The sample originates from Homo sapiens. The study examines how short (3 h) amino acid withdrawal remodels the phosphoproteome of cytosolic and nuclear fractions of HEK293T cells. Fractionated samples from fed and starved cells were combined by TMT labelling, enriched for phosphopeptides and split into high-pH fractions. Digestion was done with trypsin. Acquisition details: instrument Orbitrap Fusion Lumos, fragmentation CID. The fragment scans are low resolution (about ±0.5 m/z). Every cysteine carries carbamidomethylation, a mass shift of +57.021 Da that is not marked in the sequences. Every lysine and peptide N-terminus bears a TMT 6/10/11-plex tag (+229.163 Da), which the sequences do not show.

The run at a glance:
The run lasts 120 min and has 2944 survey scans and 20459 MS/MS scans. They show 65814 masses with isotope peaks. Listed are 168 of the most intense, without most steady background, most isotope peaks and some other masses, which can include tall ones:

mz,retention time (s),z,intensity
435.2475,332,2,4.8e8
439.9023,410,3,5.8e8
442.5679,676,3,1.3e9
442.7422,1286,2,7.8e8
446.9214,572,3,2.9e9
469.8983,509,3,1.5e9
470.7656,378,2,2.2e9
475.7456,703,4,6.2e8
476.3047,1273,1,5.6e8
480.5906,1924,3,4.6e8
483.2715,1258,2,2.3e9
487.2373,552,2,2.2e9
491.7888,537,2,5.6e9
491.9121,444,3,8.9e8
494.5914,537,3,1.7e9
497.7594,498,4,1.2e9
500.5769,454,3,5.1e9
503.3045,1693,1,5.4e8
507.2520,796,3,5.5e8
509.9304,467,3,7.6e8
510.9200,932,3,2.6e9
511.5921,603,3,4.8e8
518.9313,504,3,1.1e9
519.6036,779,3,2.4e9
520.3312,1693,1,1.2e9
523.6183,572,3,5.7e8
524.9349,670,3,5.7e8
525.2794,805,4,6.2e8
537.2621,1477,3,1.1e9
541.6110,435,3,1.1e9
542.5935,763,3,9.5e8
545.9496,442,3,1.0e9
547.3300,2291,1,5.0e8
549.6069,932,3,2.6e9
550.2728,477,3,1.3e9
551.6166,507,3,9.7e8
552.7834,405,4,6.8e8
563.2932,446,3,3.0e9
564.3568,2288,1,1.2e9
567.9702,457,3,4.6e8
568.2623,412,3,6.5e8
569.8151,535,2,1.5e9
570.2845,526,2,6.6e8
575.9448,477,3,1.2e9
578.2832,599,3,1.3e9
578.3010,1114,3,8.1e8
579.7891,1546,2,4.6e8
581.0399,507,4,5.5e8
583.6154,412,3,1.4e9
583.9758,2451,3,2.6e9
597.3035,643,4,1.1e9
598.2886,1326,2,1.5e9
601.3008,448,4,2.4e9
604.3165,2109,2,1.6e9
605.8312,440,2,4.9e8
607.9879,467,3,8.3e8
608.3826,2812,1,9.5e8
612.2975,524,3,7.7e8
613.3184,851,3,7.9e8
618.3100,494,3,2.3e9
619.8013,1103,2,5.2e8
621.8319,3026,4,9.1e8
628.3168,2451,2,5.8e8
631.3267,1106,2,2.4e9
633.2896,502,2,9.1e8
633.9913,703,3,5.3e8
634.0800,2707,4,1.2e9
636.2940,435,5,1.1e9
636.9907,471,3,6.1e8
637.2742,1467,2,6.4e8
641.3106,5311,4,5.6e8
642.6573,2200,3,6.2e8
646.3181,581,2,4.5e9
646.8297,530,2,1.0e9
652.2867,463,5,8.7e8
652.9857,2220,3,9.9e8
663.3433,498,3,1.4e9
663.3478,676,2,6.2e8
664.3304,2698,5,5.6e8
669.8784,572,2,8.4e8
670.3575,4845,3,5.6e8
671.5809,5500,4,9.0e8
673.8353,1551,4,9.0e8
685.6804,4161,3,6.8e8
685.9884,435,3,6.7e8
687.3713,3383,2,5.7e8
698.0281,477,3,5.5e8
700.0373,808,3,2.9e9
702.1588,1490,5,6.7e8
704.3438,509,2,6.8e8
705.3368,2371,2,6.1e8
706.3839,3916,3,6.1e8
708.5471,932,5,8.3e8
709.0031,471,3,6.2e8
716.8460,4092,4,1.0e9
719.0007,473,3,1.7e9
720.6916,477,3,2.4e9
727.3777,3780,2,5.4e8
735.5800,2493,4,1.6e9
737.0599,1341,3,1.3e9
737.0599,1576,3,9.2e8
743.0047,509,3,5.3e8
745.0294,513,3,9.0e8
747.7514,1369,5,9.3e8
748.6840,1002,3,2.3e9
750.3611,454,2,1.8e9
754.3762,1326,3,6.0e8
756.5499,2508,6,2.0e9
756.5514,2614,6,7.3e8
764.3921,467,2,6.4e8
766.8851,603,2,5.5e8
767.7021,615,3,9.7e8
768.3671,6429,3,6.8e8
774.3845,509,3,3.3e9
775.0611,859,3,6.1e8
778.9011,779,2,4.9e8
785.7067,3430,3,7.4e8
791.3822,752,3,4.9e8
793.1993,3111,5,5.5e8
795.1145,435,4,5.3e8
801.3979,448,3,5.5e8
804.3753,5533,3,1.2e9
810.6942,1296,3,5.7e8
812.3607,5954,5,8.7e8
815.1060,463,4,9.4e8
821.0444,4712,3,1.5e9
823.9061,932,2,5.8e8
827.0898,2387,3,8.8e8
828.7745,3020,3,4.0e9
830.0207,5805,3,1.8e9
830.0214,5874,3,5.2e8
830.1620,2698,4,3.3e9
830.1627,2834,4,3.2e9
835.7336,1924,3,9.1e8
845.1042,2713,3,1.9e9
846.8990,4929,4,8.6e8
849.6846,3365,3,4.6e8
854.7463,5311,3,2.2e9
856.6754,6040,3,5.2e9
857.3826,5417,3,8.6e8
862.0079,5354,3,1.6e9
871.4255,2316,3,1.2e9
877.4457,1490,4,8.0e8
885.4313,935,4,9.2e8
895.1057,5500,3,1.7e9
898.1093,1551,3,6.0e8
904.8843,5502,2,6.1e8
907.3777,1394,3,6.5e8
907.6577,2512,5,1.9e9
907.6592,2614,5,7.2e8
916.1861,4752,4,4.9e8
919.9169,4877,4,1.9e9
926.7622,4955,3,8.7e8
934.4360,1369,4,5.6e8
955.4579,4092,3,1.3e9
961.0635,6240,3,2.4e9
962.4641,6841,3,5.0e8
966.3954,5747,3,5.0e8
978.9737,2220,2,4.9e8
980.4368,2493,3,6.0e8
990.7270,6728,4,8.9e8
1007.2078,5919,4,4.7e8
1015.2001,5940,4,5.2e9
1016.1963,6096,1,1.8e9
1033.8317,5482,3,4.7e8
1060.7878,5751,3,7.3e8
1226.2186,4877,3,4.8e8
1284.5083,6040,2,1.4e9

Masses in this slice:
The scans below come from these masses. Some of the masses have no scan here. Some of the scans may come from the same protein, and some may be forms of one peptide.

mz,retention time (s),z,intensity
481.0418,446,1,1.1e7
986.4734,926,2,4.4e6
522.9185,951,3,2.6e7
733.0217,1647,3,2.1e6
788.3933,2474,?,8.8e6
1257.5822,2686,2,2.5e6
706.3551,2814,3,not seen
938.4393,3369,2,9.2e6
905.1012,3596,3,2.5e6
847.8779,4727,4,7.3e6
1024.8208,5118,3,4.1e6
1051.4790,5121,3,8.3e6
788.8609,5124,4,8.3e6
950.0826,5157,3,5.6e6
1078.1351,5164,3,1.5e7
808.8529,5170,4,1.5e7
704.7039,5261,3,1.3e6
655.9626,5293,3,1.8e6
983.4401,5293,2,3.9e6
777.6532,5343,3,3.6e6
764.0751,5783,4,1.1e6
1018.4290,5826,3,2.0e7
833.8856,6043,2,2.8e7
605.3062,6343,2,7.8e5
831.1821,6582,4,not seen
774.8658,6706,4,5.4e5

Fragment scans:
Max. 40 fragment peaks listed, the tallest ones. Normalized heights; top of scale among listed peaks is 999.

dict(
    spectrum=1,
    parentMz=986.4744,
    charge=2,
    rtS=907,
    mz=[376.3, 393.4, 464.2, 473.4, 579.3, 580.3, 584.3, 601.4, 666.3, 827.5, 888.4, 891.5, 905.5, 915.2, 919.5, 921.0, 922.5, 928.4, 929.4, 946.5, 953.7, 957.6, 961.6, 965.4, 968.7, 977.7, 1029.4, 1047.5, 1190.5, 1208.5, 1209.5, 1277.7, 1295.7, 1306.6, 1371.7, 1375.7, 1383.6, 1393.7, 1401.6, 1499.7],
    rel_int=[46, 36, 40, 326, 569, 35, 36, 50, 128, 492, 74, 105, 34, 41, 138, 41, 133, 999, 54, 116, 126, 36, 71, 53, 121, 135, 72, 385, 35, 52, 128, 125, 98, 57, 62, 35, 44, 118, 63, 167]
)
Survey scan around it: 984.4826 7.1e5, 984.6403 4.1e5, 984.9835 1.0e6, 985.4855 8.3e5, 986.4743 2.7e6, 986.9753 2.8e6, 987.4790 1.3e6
First choice: YADSPGASS(+79.97)PEQPK - 90%; YADSPGAS(+79.97)SPEQPK - 5%
Too few site-determining ions to place the modification firmly.
Annotation for the first candidate:
376.3,y1
393.4,b1
464.2,b2
473.4,y2
579.3,b3
580.3,b3 M+1
584.3,y3-NH3
601.4,y3
666.3,b4
827.5,y5
891.5,b7
977.7,parent-H2O++
1047.5,b9-H3PO4
1208.5,y10-H3PO4
1209.5,y9
1295.7,y11-H3PO4
1306.6,y10
1371.7,b11
1375.7,y11-H2O
1393.7,y11
1401.6,b12-H3PO4
1499.7,b12

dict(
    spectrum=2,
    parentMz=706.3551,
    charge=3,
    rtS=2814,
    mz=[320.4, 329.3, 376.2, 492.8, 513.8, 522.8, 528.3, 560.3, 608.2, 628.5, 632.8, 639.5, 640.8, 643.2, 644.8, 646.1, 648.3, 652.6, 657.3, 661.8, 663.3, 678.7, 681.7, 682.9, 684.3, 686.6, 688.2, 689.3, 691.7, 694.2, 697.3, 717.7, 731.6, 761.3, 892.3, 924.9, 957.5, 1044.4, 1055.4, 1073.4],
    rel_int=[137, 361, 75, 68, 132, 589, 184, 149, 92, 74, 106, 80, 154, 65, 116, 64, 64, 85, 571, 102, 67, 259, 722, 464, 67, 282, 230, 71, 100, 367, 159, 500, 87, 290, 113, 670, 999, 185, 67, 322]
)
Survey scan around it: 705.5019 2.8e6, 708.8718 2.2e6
First choice: VS(+79.97)PPAPGSAPETPEDK - 85%
Annotation:
329.3,b1
376.2,y1
492.8,b8-H2O++
522.8,y7++
528.3,b9-H2O++
663.3,b5-H3PO4
678.7,y11++
691.7,b12-H2O++
761.3,b5
1044.4,y7
1055.4,b9-H2O
1073.4,b9

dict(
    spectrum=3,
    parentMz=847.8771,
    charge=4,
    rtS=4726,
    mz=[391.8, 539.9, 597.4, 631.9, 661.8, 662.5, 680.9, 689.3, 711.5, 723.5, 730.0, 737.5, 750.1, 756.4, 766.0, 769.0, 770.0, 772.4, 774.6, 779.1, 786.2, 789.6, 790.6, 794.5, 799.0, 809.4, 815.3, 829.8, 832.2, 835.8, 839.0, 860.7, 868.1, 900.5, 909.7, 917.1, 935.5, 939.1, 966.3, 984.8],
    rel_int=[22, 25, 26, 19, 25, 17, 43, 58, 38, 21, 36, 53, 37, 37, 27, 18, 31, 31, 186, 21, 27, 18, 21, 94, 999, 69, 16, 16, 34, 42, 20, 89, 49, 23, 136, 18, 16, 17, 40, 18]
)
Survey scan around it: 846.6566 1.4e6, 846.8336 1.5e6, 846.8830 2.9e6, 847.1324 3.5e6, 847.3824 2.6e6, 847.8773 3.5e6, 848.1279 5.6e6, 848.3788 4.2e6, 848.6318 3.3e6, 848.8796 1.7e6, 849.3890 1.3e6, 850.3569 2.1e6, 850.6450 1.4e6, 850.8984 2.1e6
First choice: RVIS(+79.97)DS(+79.97)ES(+79.97)DIGGS(+79.97)DVEFKPDTK - 90%
Annotation:
391.8,b5-H3PO4++
539.9,b7-H3PO4++
597.4,y6++
680.9,b9-H3PO4++
689.3,y4
711.5,y8++
730.0,b9++
766.0,b11-H3PO4++
794.5,b12-H3PO4++
832.2,y11-H3PO4++
860.7,y12-H3PO4++
909.7,y12++

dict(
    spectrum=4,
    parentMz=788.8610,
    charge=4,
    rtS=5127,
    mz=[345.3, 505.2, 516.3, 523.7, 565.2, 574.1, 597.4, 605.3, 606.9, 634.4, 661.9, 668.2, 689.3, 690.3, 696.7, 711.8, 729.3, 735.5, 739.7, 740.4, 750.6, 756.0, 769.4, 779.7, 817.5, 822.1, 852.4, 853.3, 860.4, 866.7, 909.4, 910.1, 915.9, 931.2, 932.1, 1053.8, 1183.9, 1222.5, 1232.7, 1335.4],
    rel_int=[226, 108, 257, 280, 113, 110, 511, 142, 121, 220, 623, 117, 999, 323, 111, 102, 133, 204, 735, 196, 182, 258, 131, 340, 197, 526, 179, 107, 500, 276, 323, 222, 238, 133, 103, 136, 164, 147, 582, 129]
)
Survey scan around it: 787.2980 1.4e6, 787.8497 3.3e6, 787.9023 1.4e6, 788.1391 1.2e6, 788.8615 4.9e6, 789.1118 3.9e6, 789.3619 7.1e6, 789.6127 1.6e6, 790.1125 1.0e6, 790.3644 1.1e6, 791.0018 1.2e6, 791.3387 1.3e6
First choice: VIS(+79.97)DS(+79.97)ESDIGGS(+79.97)DVEFKPDTK - 40%; VIS(+79.97)DSES(+79.97)DIGGS(+79.97)DVEFKPDTK - 25%; VISDS(+79.97)ES(+79.97)DIGGS(+79.97)DVEFKPDTK - 20%
Too few site-determining ions to place the modification firmly.
Annotation for the first candidate:
345.3,y4++
597.4,y6++
606.9,y12+++
661.9,y7++
689.3,y4
690.3,y4 M+1
696.7,b10++
711.8,y15+++ or y8++
817.5,b13-H3PO4++
852.4,y10++
860.4,y12-H3PO4++
866.7,b13++ or b14-H3PO4++
909.4,y12++
915.9,b14++
1053.8,b16++
1183.9,b17-H3PO4++
1222.5,b8
1232.7,b17++
1335.4,b9

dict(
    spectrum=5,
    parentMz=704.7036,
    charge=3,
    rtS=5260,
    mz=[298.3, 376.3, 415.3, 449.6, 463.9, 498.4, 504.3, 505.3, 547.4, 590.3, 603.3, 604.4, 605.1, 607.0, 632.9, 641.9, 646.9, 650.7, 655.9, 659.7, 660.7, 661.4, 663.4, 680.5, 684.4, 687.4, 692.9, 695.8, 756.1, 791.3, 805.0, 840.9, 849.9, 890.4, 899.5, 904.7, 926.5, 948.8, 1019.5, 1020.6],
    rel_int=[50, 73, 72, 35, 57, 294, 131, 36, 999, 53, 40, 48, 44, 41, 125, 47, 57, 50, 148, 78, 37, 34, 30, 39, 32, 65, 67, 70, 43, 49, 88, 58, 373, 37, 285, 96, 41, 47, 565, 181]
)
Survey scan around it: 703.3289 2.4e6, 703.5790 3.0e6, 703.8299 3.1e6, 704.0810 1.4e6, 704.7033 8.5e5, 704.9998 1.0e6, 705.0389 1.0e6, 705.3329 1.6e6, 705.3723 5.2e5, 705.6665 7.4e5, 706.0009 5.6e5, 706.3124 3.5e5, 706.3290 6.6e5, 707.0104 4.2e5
First choice: VAVEYLDPS(+79.97)PEVQK - 99%
Annotation:
376.3,y1
415.3,y5++
498.4,y7-H3PO4++
504.3,y2
505.3,y2 M+1
547.4,y7++
641.9,b10-H3PO4++
756.1,b12-H3PO4++
791.3,b5
805.0,b12++
904.7,b6
1019.5,b7
1020.6,b7 M+1

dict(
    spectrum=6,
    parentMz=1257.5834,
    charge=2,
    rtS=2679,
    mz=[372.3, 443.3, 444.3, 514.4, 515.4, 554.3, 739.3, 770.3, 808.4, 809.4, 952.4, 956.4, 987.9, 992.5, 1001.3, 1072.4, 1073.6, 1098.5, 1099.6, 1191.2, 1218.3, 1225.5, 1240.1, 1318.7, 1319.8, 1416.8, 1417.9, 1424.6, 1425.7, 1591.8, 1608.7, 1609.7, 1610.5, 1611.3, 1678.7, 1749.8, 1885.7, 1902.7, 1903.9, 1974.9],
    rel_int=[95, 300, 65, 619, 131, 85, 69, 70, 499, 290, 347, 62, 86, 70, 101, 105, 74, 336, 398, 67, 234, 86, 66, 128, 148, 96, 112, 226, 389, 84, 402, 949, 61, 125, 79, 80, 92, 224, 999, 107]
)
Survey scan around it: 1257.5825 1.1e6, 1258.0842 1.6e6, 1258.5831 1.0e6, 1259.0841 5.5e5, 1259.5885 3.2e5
First choice: AAAAPGAS(+79.97)PSPGGDAAWSEAGPGPR - 80%; AAAAPGASPS(+79.97)PGGDAAWSEAGPGPR - 10%
Too few site-determining ions to place the modification firmly.
Annotation for the first candidate:
372.3,b2
443.3,b3
444.3,b3 M+1
514.4,b4
515.4,b4 M+1
554.3,y6
739.3,b7
770.3,y8
808.4,b8-H3PO4
809.4,b8-H3PO4 M+1
952.4,y20++
956.4,y9
987.9,y22-H3PO4++
992.5,b10-H3PO4
1001.3,y21++
1072.4,b10-H2O or y23++
1098.5,y11
1318.7,b14-H3PO4
1416.8,b14
1424.6,y15
1591.8,y17-NH3
1608.7,y17
1885.7,y20-H2O
1903.9,y20

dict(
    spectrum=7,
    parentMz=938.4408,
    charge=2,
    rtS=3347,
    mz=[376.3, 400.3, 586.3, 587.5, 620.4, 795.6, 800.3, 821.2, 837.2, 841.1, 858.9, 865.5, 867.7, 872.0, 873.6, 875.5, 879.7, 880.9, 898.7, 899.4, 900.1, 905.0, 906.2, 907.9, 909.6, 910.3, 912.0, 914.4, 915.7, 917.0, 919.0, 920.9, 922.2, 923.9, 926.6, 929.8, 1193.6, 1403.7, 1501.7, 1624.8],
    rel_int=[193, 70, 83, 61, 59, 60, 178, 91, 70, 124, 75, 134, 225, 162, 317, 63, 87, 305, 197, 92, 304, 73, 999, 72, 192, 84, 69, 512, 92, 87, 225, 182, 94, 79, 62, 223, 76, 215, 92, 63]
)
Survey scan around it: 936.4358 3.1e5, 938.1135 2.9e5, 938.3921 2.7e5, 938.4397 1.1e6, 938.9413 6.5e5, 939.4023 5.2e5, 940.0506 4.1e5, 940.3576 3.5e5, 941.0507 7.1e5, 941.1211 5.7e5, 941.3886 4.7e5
First choice: GLWS(+79.97)TDSAEEDK - 50%; GLWST(+79.97)DSAEEDK - 30%; GLWSTDS(+79.97)AEEDK - 10%
Too few site-determining ions to place the modification firmly.
Annotation for the first candidate:
376.3,y1
400.3,b2
586.3,b3
620.4,y3
795.6,y11++

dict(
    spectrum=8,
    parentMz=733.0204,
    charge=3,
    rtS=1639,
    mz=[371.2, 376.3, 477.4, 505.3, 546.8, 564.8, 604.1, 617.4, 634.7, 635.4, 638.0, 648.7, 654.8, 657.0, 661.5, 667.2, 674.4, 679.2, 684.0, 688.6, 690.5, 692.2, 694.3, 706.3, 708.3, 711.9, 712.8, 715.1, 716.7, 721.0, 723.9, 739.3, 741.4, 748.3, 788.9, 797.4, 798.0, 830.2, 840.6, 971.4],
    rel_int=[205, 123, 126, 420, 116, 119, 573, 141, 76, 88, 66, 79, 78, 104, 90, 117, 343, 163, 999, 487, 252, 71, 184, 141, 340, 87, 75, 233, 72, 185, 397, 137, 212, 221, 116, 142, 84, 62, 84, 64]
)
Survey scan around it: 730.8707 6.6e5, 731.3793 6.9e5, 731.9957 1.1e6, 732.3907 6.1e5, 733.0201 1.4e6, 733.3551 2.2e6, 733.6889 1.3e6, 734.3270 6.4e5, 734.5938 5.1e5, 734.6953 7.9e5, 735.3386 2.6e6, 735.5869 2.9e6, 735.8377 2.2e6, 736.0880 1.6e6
First choice: SENNSS(+79.97)NSDIVHVEK - 60%; SENNS(+79.97)SNSDIVHVEK - 20%; SENNSSNS(+79.97)DIVHVEK - 10%
Too few site-determining ions to place the modification firmly.
Annotation for the first candidate:
371.2,y4++
376.3,y1
477.4,y6++
505.3,y2
546.8,y12+++
604.1,y3
635.4,y9++
674.4,b4
679.2,b10++
741.4,y4
748.3,b12-H3PO4++
797.4,b12++
830.2,b6-H3PO4
840.6,y5

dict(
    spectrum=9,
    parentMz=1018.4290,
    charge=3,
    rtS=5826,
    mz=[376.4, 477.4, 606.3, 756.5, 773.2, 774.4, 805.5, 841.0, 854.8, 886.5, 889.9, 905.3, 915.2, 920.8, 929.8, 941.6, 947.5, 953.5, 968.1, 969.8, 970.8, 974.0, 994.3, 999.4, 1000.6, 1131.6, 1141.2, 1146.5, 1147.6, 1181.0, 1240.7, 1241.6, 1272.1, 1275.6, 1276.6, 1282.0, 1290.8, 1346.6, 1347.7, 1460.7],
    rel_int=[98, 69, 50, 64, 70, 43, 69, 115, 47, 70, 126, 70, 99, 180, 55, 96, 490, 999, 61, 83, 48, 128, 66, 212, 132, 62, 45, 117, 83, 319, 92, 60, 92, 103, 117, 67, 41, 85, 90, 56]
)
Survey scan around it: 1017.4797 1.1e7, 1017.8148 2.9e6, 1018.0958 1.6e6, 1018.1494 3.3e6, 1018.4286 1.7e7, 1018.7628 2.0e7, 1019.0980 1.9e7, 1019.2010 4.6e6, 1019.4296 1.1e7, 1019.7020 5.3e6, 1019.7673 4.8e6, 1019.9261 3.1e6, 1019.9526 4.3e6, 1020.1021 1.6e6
First choice: LSLNNDIFEANS(+79.97)DS(+79.97)DQQS(+79.97)ETK - 75%
Annotation:
376.4,y1
477.4,y2
606.3,y3
773.2,y4
774.4,y4 M+1
841.0,y12-H3PO4++
854.8,y11++
886.5,b6
889.9,y12++
905.3,y13-H3PO4++
999.4,b7
1000.6,b7 M+1
1141.2,b17++
1146.5,b8
1147.6,b8 M+1
1275.6,b9
1290.8,b20-H3PO4++
1346.6,b10
1460.7,b11

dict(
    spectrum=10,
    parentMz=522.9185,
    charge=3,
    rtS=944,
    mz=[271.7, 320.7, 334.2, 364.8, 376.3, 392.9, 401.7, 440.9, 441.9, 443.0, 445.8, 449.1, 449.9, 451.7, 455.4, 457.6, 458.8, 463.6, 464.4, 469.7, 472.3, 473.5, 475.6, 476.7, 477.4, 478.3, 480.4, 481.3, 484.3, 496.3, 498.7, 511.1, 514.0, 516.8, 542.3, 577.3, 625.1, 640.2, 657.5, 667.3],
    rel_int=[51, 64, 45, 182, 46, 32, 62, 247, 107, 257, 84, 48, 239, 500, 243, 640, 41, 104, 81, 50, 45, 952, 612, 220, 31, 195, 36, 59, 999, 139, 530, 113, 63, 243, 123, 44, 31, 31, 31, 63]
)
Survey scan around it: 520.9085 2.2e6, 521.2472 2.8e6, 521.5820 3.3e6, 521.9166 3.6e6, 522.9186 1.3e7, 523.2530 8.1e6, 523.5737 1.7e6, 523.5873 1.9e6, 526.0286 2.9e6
First choice: S(+79.97)RSWTS(+79.97)PK - 70%; SRS(+79.97)WTS(+79.97)PK - 25%
Too few site-determining ions to place the modification firmly.
Annotation for the first candidate:
364.8,b4-H3PO4++
376.3,y1
473.5,y2
498.7,b6-H3PO4++
542.3,b3-H3PO4 or y3-H3PO4

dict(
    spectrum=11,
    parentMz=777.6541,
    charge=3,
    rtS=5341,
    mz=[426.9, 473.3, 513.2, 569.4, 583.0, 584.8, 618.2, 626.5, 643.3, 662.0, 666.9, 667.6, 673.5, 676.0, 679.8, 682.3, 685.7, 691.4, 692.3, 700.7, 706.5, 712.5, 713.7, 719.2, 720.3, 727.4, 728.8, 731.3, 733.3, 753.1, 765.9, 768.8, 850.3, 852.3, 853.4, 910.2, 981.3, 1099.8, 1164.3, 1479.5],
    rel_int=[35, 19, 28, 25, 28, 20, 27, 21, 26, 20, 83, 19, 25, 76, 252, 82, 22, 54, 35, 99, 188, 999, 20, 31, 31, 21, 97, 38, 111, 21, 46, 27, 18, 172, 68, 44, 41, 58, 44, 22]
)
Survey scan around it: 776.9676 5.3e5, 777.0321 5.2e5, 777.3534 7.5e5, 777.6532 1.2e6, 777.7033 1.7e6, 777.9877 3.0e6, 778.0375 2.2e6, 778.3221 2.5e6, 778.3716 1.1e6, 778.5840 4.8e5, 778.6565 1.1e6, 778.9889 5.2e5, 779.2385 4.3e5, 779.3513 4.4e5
First choice: GYTS(+79.97)DDDTWEPEIHLED - 50%; GYT(+79.97)SDDDTWEPEIHLED - 20%; GYTSDDDT(+79.97)WEPEIHLED - 10%; GY(+79.97)TSDDDTWEPEIHLED - 5%
Too few site-determining ions to place the modification firmly.
Annotation for the first candidate:
426.9,y7++
513.2,y4
583.0,b8++
666.9,b9-H2O++
691.4,b10-H3PO4++
731.3,b10-H2O++
850.3,b6-H3PO4
852.3,y7
981.3,y8
1164.3,b8
1479.5,b10

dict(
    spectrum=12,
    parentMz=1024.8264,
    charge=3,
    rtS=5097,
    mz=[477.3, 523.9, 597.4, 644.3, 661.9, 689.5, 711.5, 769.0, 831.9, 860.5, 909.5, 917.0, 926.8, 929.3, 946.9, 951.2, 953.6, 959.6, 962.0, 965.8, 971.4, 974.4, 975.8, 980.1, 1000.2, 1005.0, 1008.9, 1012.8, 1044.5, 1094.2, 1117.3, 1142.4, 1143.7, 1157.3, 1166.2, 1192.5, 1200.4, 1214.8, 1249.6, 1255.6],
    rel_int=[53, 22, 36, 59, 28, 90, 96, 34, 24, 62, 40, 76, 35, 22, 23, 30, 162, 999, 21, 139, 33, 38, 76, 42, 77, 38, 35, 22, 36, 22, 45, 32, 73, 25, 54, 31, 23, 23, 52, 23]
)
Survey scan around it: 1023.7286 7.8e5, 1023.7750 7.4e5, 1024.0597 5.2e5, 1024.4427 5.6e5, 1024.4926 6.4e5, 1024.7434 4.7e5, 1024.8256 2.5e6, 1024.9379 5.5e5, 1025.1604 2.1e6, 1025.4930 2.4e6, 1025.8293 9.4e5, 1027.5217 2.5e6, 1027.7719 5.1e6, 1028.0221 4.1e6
First choice: VISDS(+79.97)ESDIGGS(+79.97)DVEFKPDTK - 60%; VISDSES(+79.97)DIGGS(+79.97)DVEFKPDTK - 35%; VIS(+79.97)DSESDIGGS(+79.97)DVEFKPDTK - 5%
Too few site-determining ions to place the modification firmly.
Annotation for the first candidate:
477.3,y2
644.3,b4
689.5,y4
711.5,y8++
860.5,y12-H3PO4++
917.0,y13-H3PO4++
965.8,y13++
1044.5,b8-H3PO4
1142.4,b8
1143.7,b17-H3PO4++
1166.2,y17-H3PO4++
1249.6,b19-H3PO4++
1255.6,b9

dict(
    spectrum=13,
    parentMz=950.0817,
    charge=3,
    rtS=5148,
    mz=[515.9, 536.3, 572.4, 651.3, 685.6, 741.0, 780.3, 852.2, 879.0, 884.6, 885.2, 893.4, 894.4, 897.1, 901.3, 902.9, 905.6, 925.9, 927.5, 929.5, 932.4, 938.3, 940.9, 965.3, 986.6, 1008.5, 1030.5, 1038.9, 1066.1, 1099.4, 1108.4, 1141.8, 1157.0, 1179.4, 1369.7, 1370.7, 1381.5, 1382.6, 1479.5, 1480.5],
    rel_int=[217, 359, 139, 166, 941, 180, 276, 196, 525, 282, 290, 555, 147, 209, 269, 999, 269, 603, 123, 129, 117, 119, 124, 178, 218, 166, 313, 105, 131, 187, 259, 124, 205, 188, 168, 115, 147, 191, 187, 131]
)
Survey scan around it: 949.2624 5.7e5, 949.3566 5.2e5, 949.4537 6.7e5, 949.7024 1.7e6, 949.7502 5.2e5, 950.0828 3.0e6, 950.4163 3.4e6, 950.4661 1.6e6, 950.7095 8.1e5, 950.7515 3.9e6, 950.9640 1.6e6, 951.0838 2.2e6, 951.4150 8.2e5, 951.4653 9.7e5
First choice: GYTS(+79.97)DDDTWEPEIHLEDCK - 60%; GYT(+79.97)SDDDTWEPEIHLEDCK - 30%
Too few site-determining ions to place the modification firmly.
Annotation for the first candidate:
515.9,y6++
536.3,y2
572.4,y7++
651.3,y3
685.6,y9++
741.0,y10-H2O++
780.3,y4
884.6,y12-H2O++
893.4,y5
894.4,y5 M+1
929.5,b14-H3PO4++
965.3,b7-H3PO4
1008.5,y14++
1030.5,y6
1066.1,y15++
1099.4,b16++
1157.0,b17++
1369.7,y9
1370.7,y9 M+1
1381.5,b10-H3PO4
1479.5,b10
1480.5,b10 M+1

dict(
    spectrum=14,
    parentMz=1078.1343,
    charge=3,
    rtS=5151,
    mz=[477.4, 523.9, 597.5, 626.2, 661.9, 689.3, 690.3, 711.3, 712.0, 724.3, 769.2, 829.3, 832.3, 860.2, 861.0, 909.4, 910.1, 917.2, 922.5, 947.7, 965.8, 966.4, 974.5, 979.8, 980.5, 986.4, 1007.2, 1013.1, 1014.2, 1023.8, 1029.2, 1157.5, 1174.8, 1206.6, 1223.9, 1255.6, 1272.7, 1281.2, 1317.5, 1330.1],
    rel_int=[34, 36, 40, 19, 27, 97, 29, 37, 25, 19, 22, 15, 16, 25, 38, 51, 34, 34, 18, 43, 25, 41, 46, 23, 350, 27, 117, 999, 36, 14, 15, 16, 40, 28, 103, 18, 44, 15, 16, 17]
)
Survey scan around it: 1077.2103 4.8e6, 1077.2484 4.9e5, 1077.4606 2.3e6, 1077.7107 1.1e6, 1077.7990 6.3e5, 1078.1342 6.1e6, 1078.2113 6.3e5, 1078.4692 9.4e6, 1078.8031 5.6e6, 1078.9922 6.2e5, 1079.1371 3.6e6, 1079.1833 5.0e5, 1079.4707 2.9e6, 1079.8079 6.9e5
Against scan 3, this peptide measures about 156.10 Da lighter. The peaks in common include scan 3's y4, y6++ and y12++.
First choice: VIS(+79.97)DS(+79.97)ES(+79.97)DIGGS(+79.97)DVEFKPDTK - 90%
Annotation:
477.4,y2
523.9,y5++
597.5,y6++
661.9,y7++
689.3,y4
690.3,y4 M+1
769.2,y9++
909.4,y12++
917.2,y13-H3PO4++
922.5,b6-H3PO4
974.5,y14-H3PO4++
1223.9,b17-H3PO4++
1317.5,b9-H3PO4

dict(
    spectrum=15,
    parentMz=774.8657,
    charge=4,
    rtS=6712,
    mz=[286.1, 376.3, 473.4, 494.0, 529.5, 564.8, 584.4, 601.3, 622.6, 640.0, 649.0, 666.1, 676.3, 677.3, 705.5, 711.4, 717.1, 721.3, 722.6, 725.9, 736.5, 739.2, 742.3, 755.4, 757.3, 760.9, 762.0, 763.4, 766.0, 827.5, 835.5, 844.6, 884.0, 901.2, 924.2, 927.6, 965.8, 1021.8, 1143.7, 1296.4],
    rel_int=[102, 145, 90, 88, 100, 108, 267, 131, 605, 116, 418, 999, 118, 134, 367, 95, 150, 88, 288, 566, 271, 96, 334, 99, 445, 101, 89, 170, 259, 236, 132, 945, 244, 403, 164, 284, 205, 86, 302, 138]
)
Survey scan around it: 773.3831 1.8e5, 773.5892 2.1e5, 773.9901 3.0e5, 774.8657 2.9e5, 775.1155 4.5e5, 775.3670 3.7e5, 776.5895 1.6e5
First choice: GS(+79.97)PDEENEEIEDLSDAAFAALHAK - 99%
Annotation:
376.3,y1
494.0,y7++
529.5,y8++
564.8,y9++
584.4,y3
601.3,y15+++
622.6,y10++
666.1,b4
705.5,b10++
722.6,y12++
827.5,b12++
844.6,y14++
884.0,b13++
901.2,y15++
924.2,b6
927.6,b14++
965.8,y16++
1296.4,b9

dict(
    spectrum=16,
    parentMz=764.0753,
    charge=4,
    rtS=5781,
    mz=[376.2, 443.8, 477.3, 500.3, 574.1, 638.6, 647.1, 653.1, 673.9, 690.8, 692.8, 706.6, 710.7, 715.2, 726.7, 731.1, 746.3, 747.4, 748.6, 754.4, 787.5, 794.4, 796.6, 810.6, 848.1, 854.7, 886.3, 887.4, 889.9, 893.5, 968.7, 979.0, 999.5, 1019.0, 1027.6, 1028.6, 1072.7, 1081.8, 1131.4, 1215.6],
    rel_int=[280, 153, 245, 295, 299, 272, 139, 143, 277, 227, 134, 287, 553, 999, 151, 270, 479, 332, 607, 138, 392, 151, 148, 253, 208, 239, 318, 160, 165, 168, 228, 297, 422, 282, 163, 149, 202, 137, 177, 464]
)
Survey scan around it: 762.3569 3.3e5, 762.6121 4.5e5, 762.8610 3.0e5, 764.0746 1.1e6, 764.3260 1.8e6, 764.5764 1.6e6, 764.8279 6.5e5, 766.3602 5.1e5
First choice: LSLNNDIFEANS(+79.97)DS(+79.97)DQQS(+79.97)ETK - 60%; LSLNNDIFEANSDS(+79.97)DQQS(+79.97)ET(+79.97)K - 5%
Too few site-determining ions to place the modification firmly.
Annotation for the first candidate:
376.2,y1
477.3,y2
673.9,b10++
731.1,b11++
748.6,y10-H3PO4++
754.4,b5-NH3
854.7,y11++
886.3,b6
887.4,b6 M+1
889.9,y12++
979.0,y14-H3PO4++
999.5,b7
1019.0,y14-H2O++
1215.6,b18-H2O++

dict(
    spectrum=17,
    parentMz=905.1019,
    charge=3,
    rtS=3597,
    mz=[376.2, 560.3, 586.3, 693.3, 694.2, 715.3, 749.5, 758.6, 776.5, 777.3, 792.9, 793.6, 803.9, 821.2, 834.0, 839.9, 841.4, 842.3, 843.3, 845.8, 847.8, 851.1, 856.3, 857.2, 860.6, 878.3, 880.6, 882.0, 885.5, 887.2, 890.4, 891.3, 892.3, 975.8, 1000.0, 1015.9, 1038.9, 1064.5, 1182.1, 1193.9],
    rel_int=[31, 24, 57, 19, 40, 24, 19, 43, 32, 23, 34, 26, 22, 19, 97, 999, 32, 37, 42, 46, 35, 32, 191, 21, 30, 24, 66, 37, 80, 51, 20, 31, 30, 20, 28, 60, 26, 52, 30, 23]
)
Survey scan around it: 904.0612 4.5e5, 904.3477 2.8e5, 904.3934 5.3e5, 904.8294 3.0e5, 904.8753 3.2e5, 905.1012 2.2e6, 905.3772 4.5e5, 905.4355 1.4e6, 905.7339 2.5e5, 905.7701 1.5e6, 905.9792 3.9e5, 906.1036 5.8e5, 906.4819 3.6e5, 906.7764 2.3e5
First choice: VAYEGS(+79.97)DS(+79.97)EKGEGAEPLK - 85%; VAY(+79.97)EGSDS(+79.97)EKGEGAEPLK - 10%
Too few site-determining ions to place the modification firmly.
Annotation for the first candidate:
376.2,y1
586.3,y3
715.3,y4
758.6,y10++
792.9,y11-H3PO4++
834.0,b10-H2O++
1000.0,b14++

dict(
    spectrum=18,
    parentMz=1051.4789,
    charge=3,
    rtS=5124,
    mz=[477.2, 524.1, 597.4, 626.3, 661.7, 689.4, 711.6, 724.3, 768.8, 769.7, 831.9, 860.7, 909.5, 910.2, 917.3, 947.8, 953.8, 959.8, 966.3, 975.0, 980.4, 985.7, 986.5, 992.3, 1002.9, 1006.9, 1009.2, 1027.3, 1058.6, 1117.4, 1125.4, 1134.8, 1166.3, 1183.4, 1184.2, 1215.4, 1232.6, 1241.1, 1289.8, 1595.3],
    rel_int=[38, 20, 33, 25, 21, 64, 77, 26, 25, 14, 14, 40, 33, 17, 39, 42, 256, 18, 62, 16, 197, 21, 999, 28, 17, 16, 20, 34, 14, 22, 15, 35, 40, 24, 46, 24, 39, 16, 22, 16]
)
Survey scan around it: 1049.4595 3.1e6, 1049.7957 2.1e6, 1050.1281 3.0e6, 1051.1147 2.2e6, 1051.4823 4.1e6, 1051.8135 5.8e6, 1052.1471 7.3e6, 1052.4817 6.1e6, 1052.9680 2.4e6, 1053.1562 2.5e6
Against scan 14, this peptide measures about 79.97 Da lighter. The peaks in common include that scan's y2, y4, y5++ and y6++.
First choice: VIS(+79.97)DS(+79.97)ESDIGGS(+79.97)DVEFKPDTK - 50%; VIS(+79.97)DSES(+79.97)DIGGS(+79.97)DVEFKPDTK - 40%
Too few site-determining ions to place the modification firmly.
Annotation for the first candidate:
477.2,y2
524.1,y5++
597.4,y6++
626.3,b4-H3PO4
689.4,y4
711.6,y8++
724.3,b4
860.7,y12-H3PO4++
917.3,y13-H3PO4++
966.3,y13++
980.4,b15++
992.3,a6
1166.3,y17-H3PO4++
1183.4,b17-H3PO4++
1215.4,y17++
1289.8,b19-H3PO4++

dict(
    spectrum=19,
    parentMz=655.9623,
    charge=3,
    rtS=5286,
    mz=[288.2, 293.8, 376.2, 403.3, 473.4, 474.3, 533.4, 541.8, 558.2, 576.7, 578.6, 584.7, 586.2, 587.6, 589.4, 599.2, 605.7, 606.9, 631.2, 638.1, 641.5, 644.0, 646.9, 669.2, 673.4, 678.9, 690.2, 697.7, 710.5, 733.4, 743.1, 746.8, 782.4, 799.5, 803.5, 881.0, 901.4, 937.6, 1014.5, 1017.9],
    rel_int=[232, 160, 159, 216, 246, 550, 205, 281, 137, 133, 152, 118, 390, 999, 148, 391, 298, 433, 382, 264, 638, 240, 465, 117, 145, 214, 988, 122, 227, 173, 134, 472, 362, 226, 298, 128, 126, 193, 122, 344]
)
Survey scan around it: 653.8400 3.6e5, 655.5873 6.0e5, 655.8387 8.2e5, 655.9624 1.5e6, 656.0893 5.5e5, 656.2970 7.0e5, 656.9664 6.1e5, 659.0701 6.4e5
First choice: AGFDS(+79.97)DYDQALADIR - 90%
Annotation:
288.2,y2
403.3,y3
474.3,y4
541.8,b8-H3PO4++
587.6,y5
605.7,b9-H3PO4++
641.5,b10-H3PO4++
690.2,b10++
733.4,b12-H3PO4++
746.8,b11++
782.4,b12++
901.4,y8

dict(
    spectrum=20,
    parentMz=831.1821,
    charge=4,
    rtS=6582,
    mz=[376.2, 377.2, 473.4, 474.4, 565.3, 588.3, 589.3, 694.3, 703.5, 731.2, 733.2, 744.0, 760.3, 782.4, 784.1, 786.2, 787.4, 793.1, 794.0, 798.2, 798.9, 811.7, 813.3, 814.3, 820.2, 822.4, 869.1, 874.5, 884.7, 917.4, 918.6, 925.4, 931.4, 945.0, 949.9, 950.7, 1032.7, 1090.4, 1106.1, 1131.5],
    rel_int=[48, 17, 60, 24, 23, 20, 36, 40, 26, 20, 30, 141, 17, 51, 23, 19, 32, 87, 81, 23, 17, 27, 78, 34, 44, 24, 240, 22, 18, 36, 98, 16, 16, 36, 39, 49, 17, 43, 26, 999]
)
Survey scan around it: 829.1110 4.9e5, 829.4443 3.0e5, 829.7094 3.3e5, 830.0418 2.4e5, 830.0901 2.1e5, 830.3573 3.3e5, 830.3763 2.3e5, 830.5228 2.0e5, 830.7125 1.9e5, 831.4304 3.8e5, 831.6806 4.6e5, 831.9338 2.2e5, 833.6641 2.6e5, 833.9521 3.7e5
First choice: AATTEPTEVEEVVPALEPTETLLS(+79.97)EK - 50%; AATTEPTEVEEVVPALEPTET(+79.97)LLSEK - 25%; AATTEPTEVEEVVPALEPT(+79.97)ETLLSEK - 15%
Too few site-determining ions to place the modification firmly.
Annotation for the first candidate:
376.2,y1
377.2,y1 M+1
473.4,b3
474.4,b3 M+1
703.5,b5
744.0,b12++
782.4,b6-H2O
820.2,y13-H3PO4++
869.1,y13++
918.6,y14++
1131.5,y8-H3PO4

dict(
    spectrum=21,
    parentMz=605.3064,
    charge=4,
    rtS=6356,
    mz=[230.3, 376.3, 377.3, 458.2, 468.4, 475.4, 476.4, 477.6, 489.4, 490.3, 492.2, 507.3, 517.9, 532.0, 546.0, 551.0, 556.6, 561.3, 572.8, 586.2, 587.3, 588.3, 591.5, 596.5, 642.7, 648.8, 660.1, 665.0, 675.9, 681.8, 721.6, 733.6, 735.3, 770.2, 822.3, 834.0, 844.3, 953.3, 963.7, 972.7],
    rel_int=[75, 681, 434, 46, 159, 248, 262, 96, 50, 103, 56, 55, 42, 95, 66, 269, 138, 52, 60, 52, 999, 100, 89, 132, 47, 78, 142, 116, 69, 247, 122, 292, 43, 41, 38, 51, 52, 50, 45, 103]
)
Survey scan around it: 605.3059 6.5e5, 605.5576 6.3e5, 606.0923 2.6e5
First choice: SS(+79.97)PATSLFVELDEEEVK - 70%; S(+79.97)SPATSLFVELDEEEVK - 10%
Too few site-determining ions to place the modification firmly.
Annotation for the first candidate:
376.3,y1
475.4,y2
489.4,y6++
546.0,y7++
551.0,b8++
587.3,y3-NH3
588.3,y3-NH3 M+1
591.5,b9-H2O++
660.1,y9++
665.0,b10++
721.6,b11++
733.6,y4 or y10++
735.3,b5-H2O
953.3,b7
963.7,b15-H2O++
972.7,b15++

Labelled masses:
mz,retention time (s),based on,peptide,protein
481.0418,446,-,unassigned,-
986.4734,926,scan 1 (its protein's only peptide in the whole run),YADSPGASS(+79.97)PEQPK (site uncertain),ELF1 (rests on one peptide)
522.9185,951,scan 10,S(+79.97)RSWTS(+79.97)PK (site uncertain),SRSF10
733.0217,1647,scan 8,SENNSS(+79.97)NSDIVHVEK (site uncertain),BCL2L13
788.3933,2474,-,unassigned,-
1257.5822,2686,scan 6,AAAAPGAS(+79.97)PSPGGDAAWSEAGPGPR (site uncertain),MSH6
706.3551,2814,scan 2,VS(+79.97)PPAPGSAPETPEDK,MYO9B
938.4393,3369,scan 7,GLWS(+79.97)TDSAEEDK (site uncertain),MPHOSPH8
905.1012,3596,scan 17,VAYEGS(+79.97)DS(+79.97)EKGEGAEPLK (site uncertain),NTHL1
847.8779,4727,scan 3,RVIS(+79.97)DS(+79.97)ES(+79.97)DIGGS(+79.97)DVEFKPDTK,MSH6
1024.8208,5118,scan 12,VISDS(+79.97)ESDIGGS(+79.97)DVEFKPDTK (site uncertain),MSH6
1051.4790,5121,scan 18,VIS(+79.97)DS(+79.97)ESDIGGS(+79.97)DVEFKPDTK (site uncertain),MSH6
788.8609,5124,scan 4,VIS(+79.97)DS(+79.97)ESDIGGS(+79.97)DVEFKPDTK (site uncertain),MSH6
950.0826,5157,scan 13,GYTS(+79.97)DDDTWEPEIHLEDCK (site uncertain),MPHOSPH8
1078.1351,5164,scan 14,VIS(+79.97)DS(+79.97)ES(+79.97)DIGGS(+79.97)DVEFKPDTK,MSH6
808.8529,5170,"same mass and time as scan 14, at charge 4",VIS(+79.97)DS(+79.97)ES(+79.97)DIGGS(+79.97)DVEFKPDTK,MSH6
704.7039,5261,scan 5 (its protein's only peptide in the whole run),VAVEYLDPS(+79.97)PEVQK,BUB3 (rests on one peptide)
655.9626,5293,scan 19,AGFDS(+79.97)DYDQALADIR,MSH6
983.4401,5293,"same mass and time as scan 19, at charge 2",AGFDS(+79.97)DYDQALADIR,MSH6
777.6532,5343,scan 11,GYTS(+79.97)DDDTWEPEIHLED (site uncertain),MPHOSPH8
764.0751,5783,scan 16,LSLNNDIFEANS(+79.97)DS(+79.97)DQQS(+79.97)ETK (uncertain),"MPHOSPH8, if the peptide is right"
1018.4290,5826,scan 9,LSLNNDIFEANS(+79.97)DS(+79.97)DQQS(+79.97)ETK (uncertain),"MPHOSPH8, if the peptide is right"
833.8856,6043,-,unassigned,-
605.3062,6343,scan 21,SS(+79.97)PATSLFVELDEEEVK (uncertain),"BCL2L13, if the peptide is right"
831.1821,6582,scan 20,AATTEPTEVEEVVPALEPTETLLS(+79.97)EK (site uncertain),BCL2L13
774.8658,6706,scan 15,GS(+79.97)PDEENEEIEDLSDAAFAALHAK,KANSL1

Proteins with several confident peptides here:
- Scans 3, 4, 6, 12, 14, 18 and 19: 4 peptides of DNA mismatch repair protein Msh6 (MSH6, P52701). These scans cover residues 34-58, 249-270 and 931-945 of its 1360 residues.
- Scans 7, 11 and 13: 3 peptides of M-phase phosphoprotein 8 (MPHOSPH8, Q99549). These scans cover residues 82-100 and 397-408 of its 860 residues. Scans 9 and 16 may belong here too.
- Scans 8 and 20: 2 peptides of Bcl-2-like protein 13 (BCL2L13, Q9BXK5). These scans cover residues 298-312 and 387-412 of its 485 residues. Scan 21 may belong here too.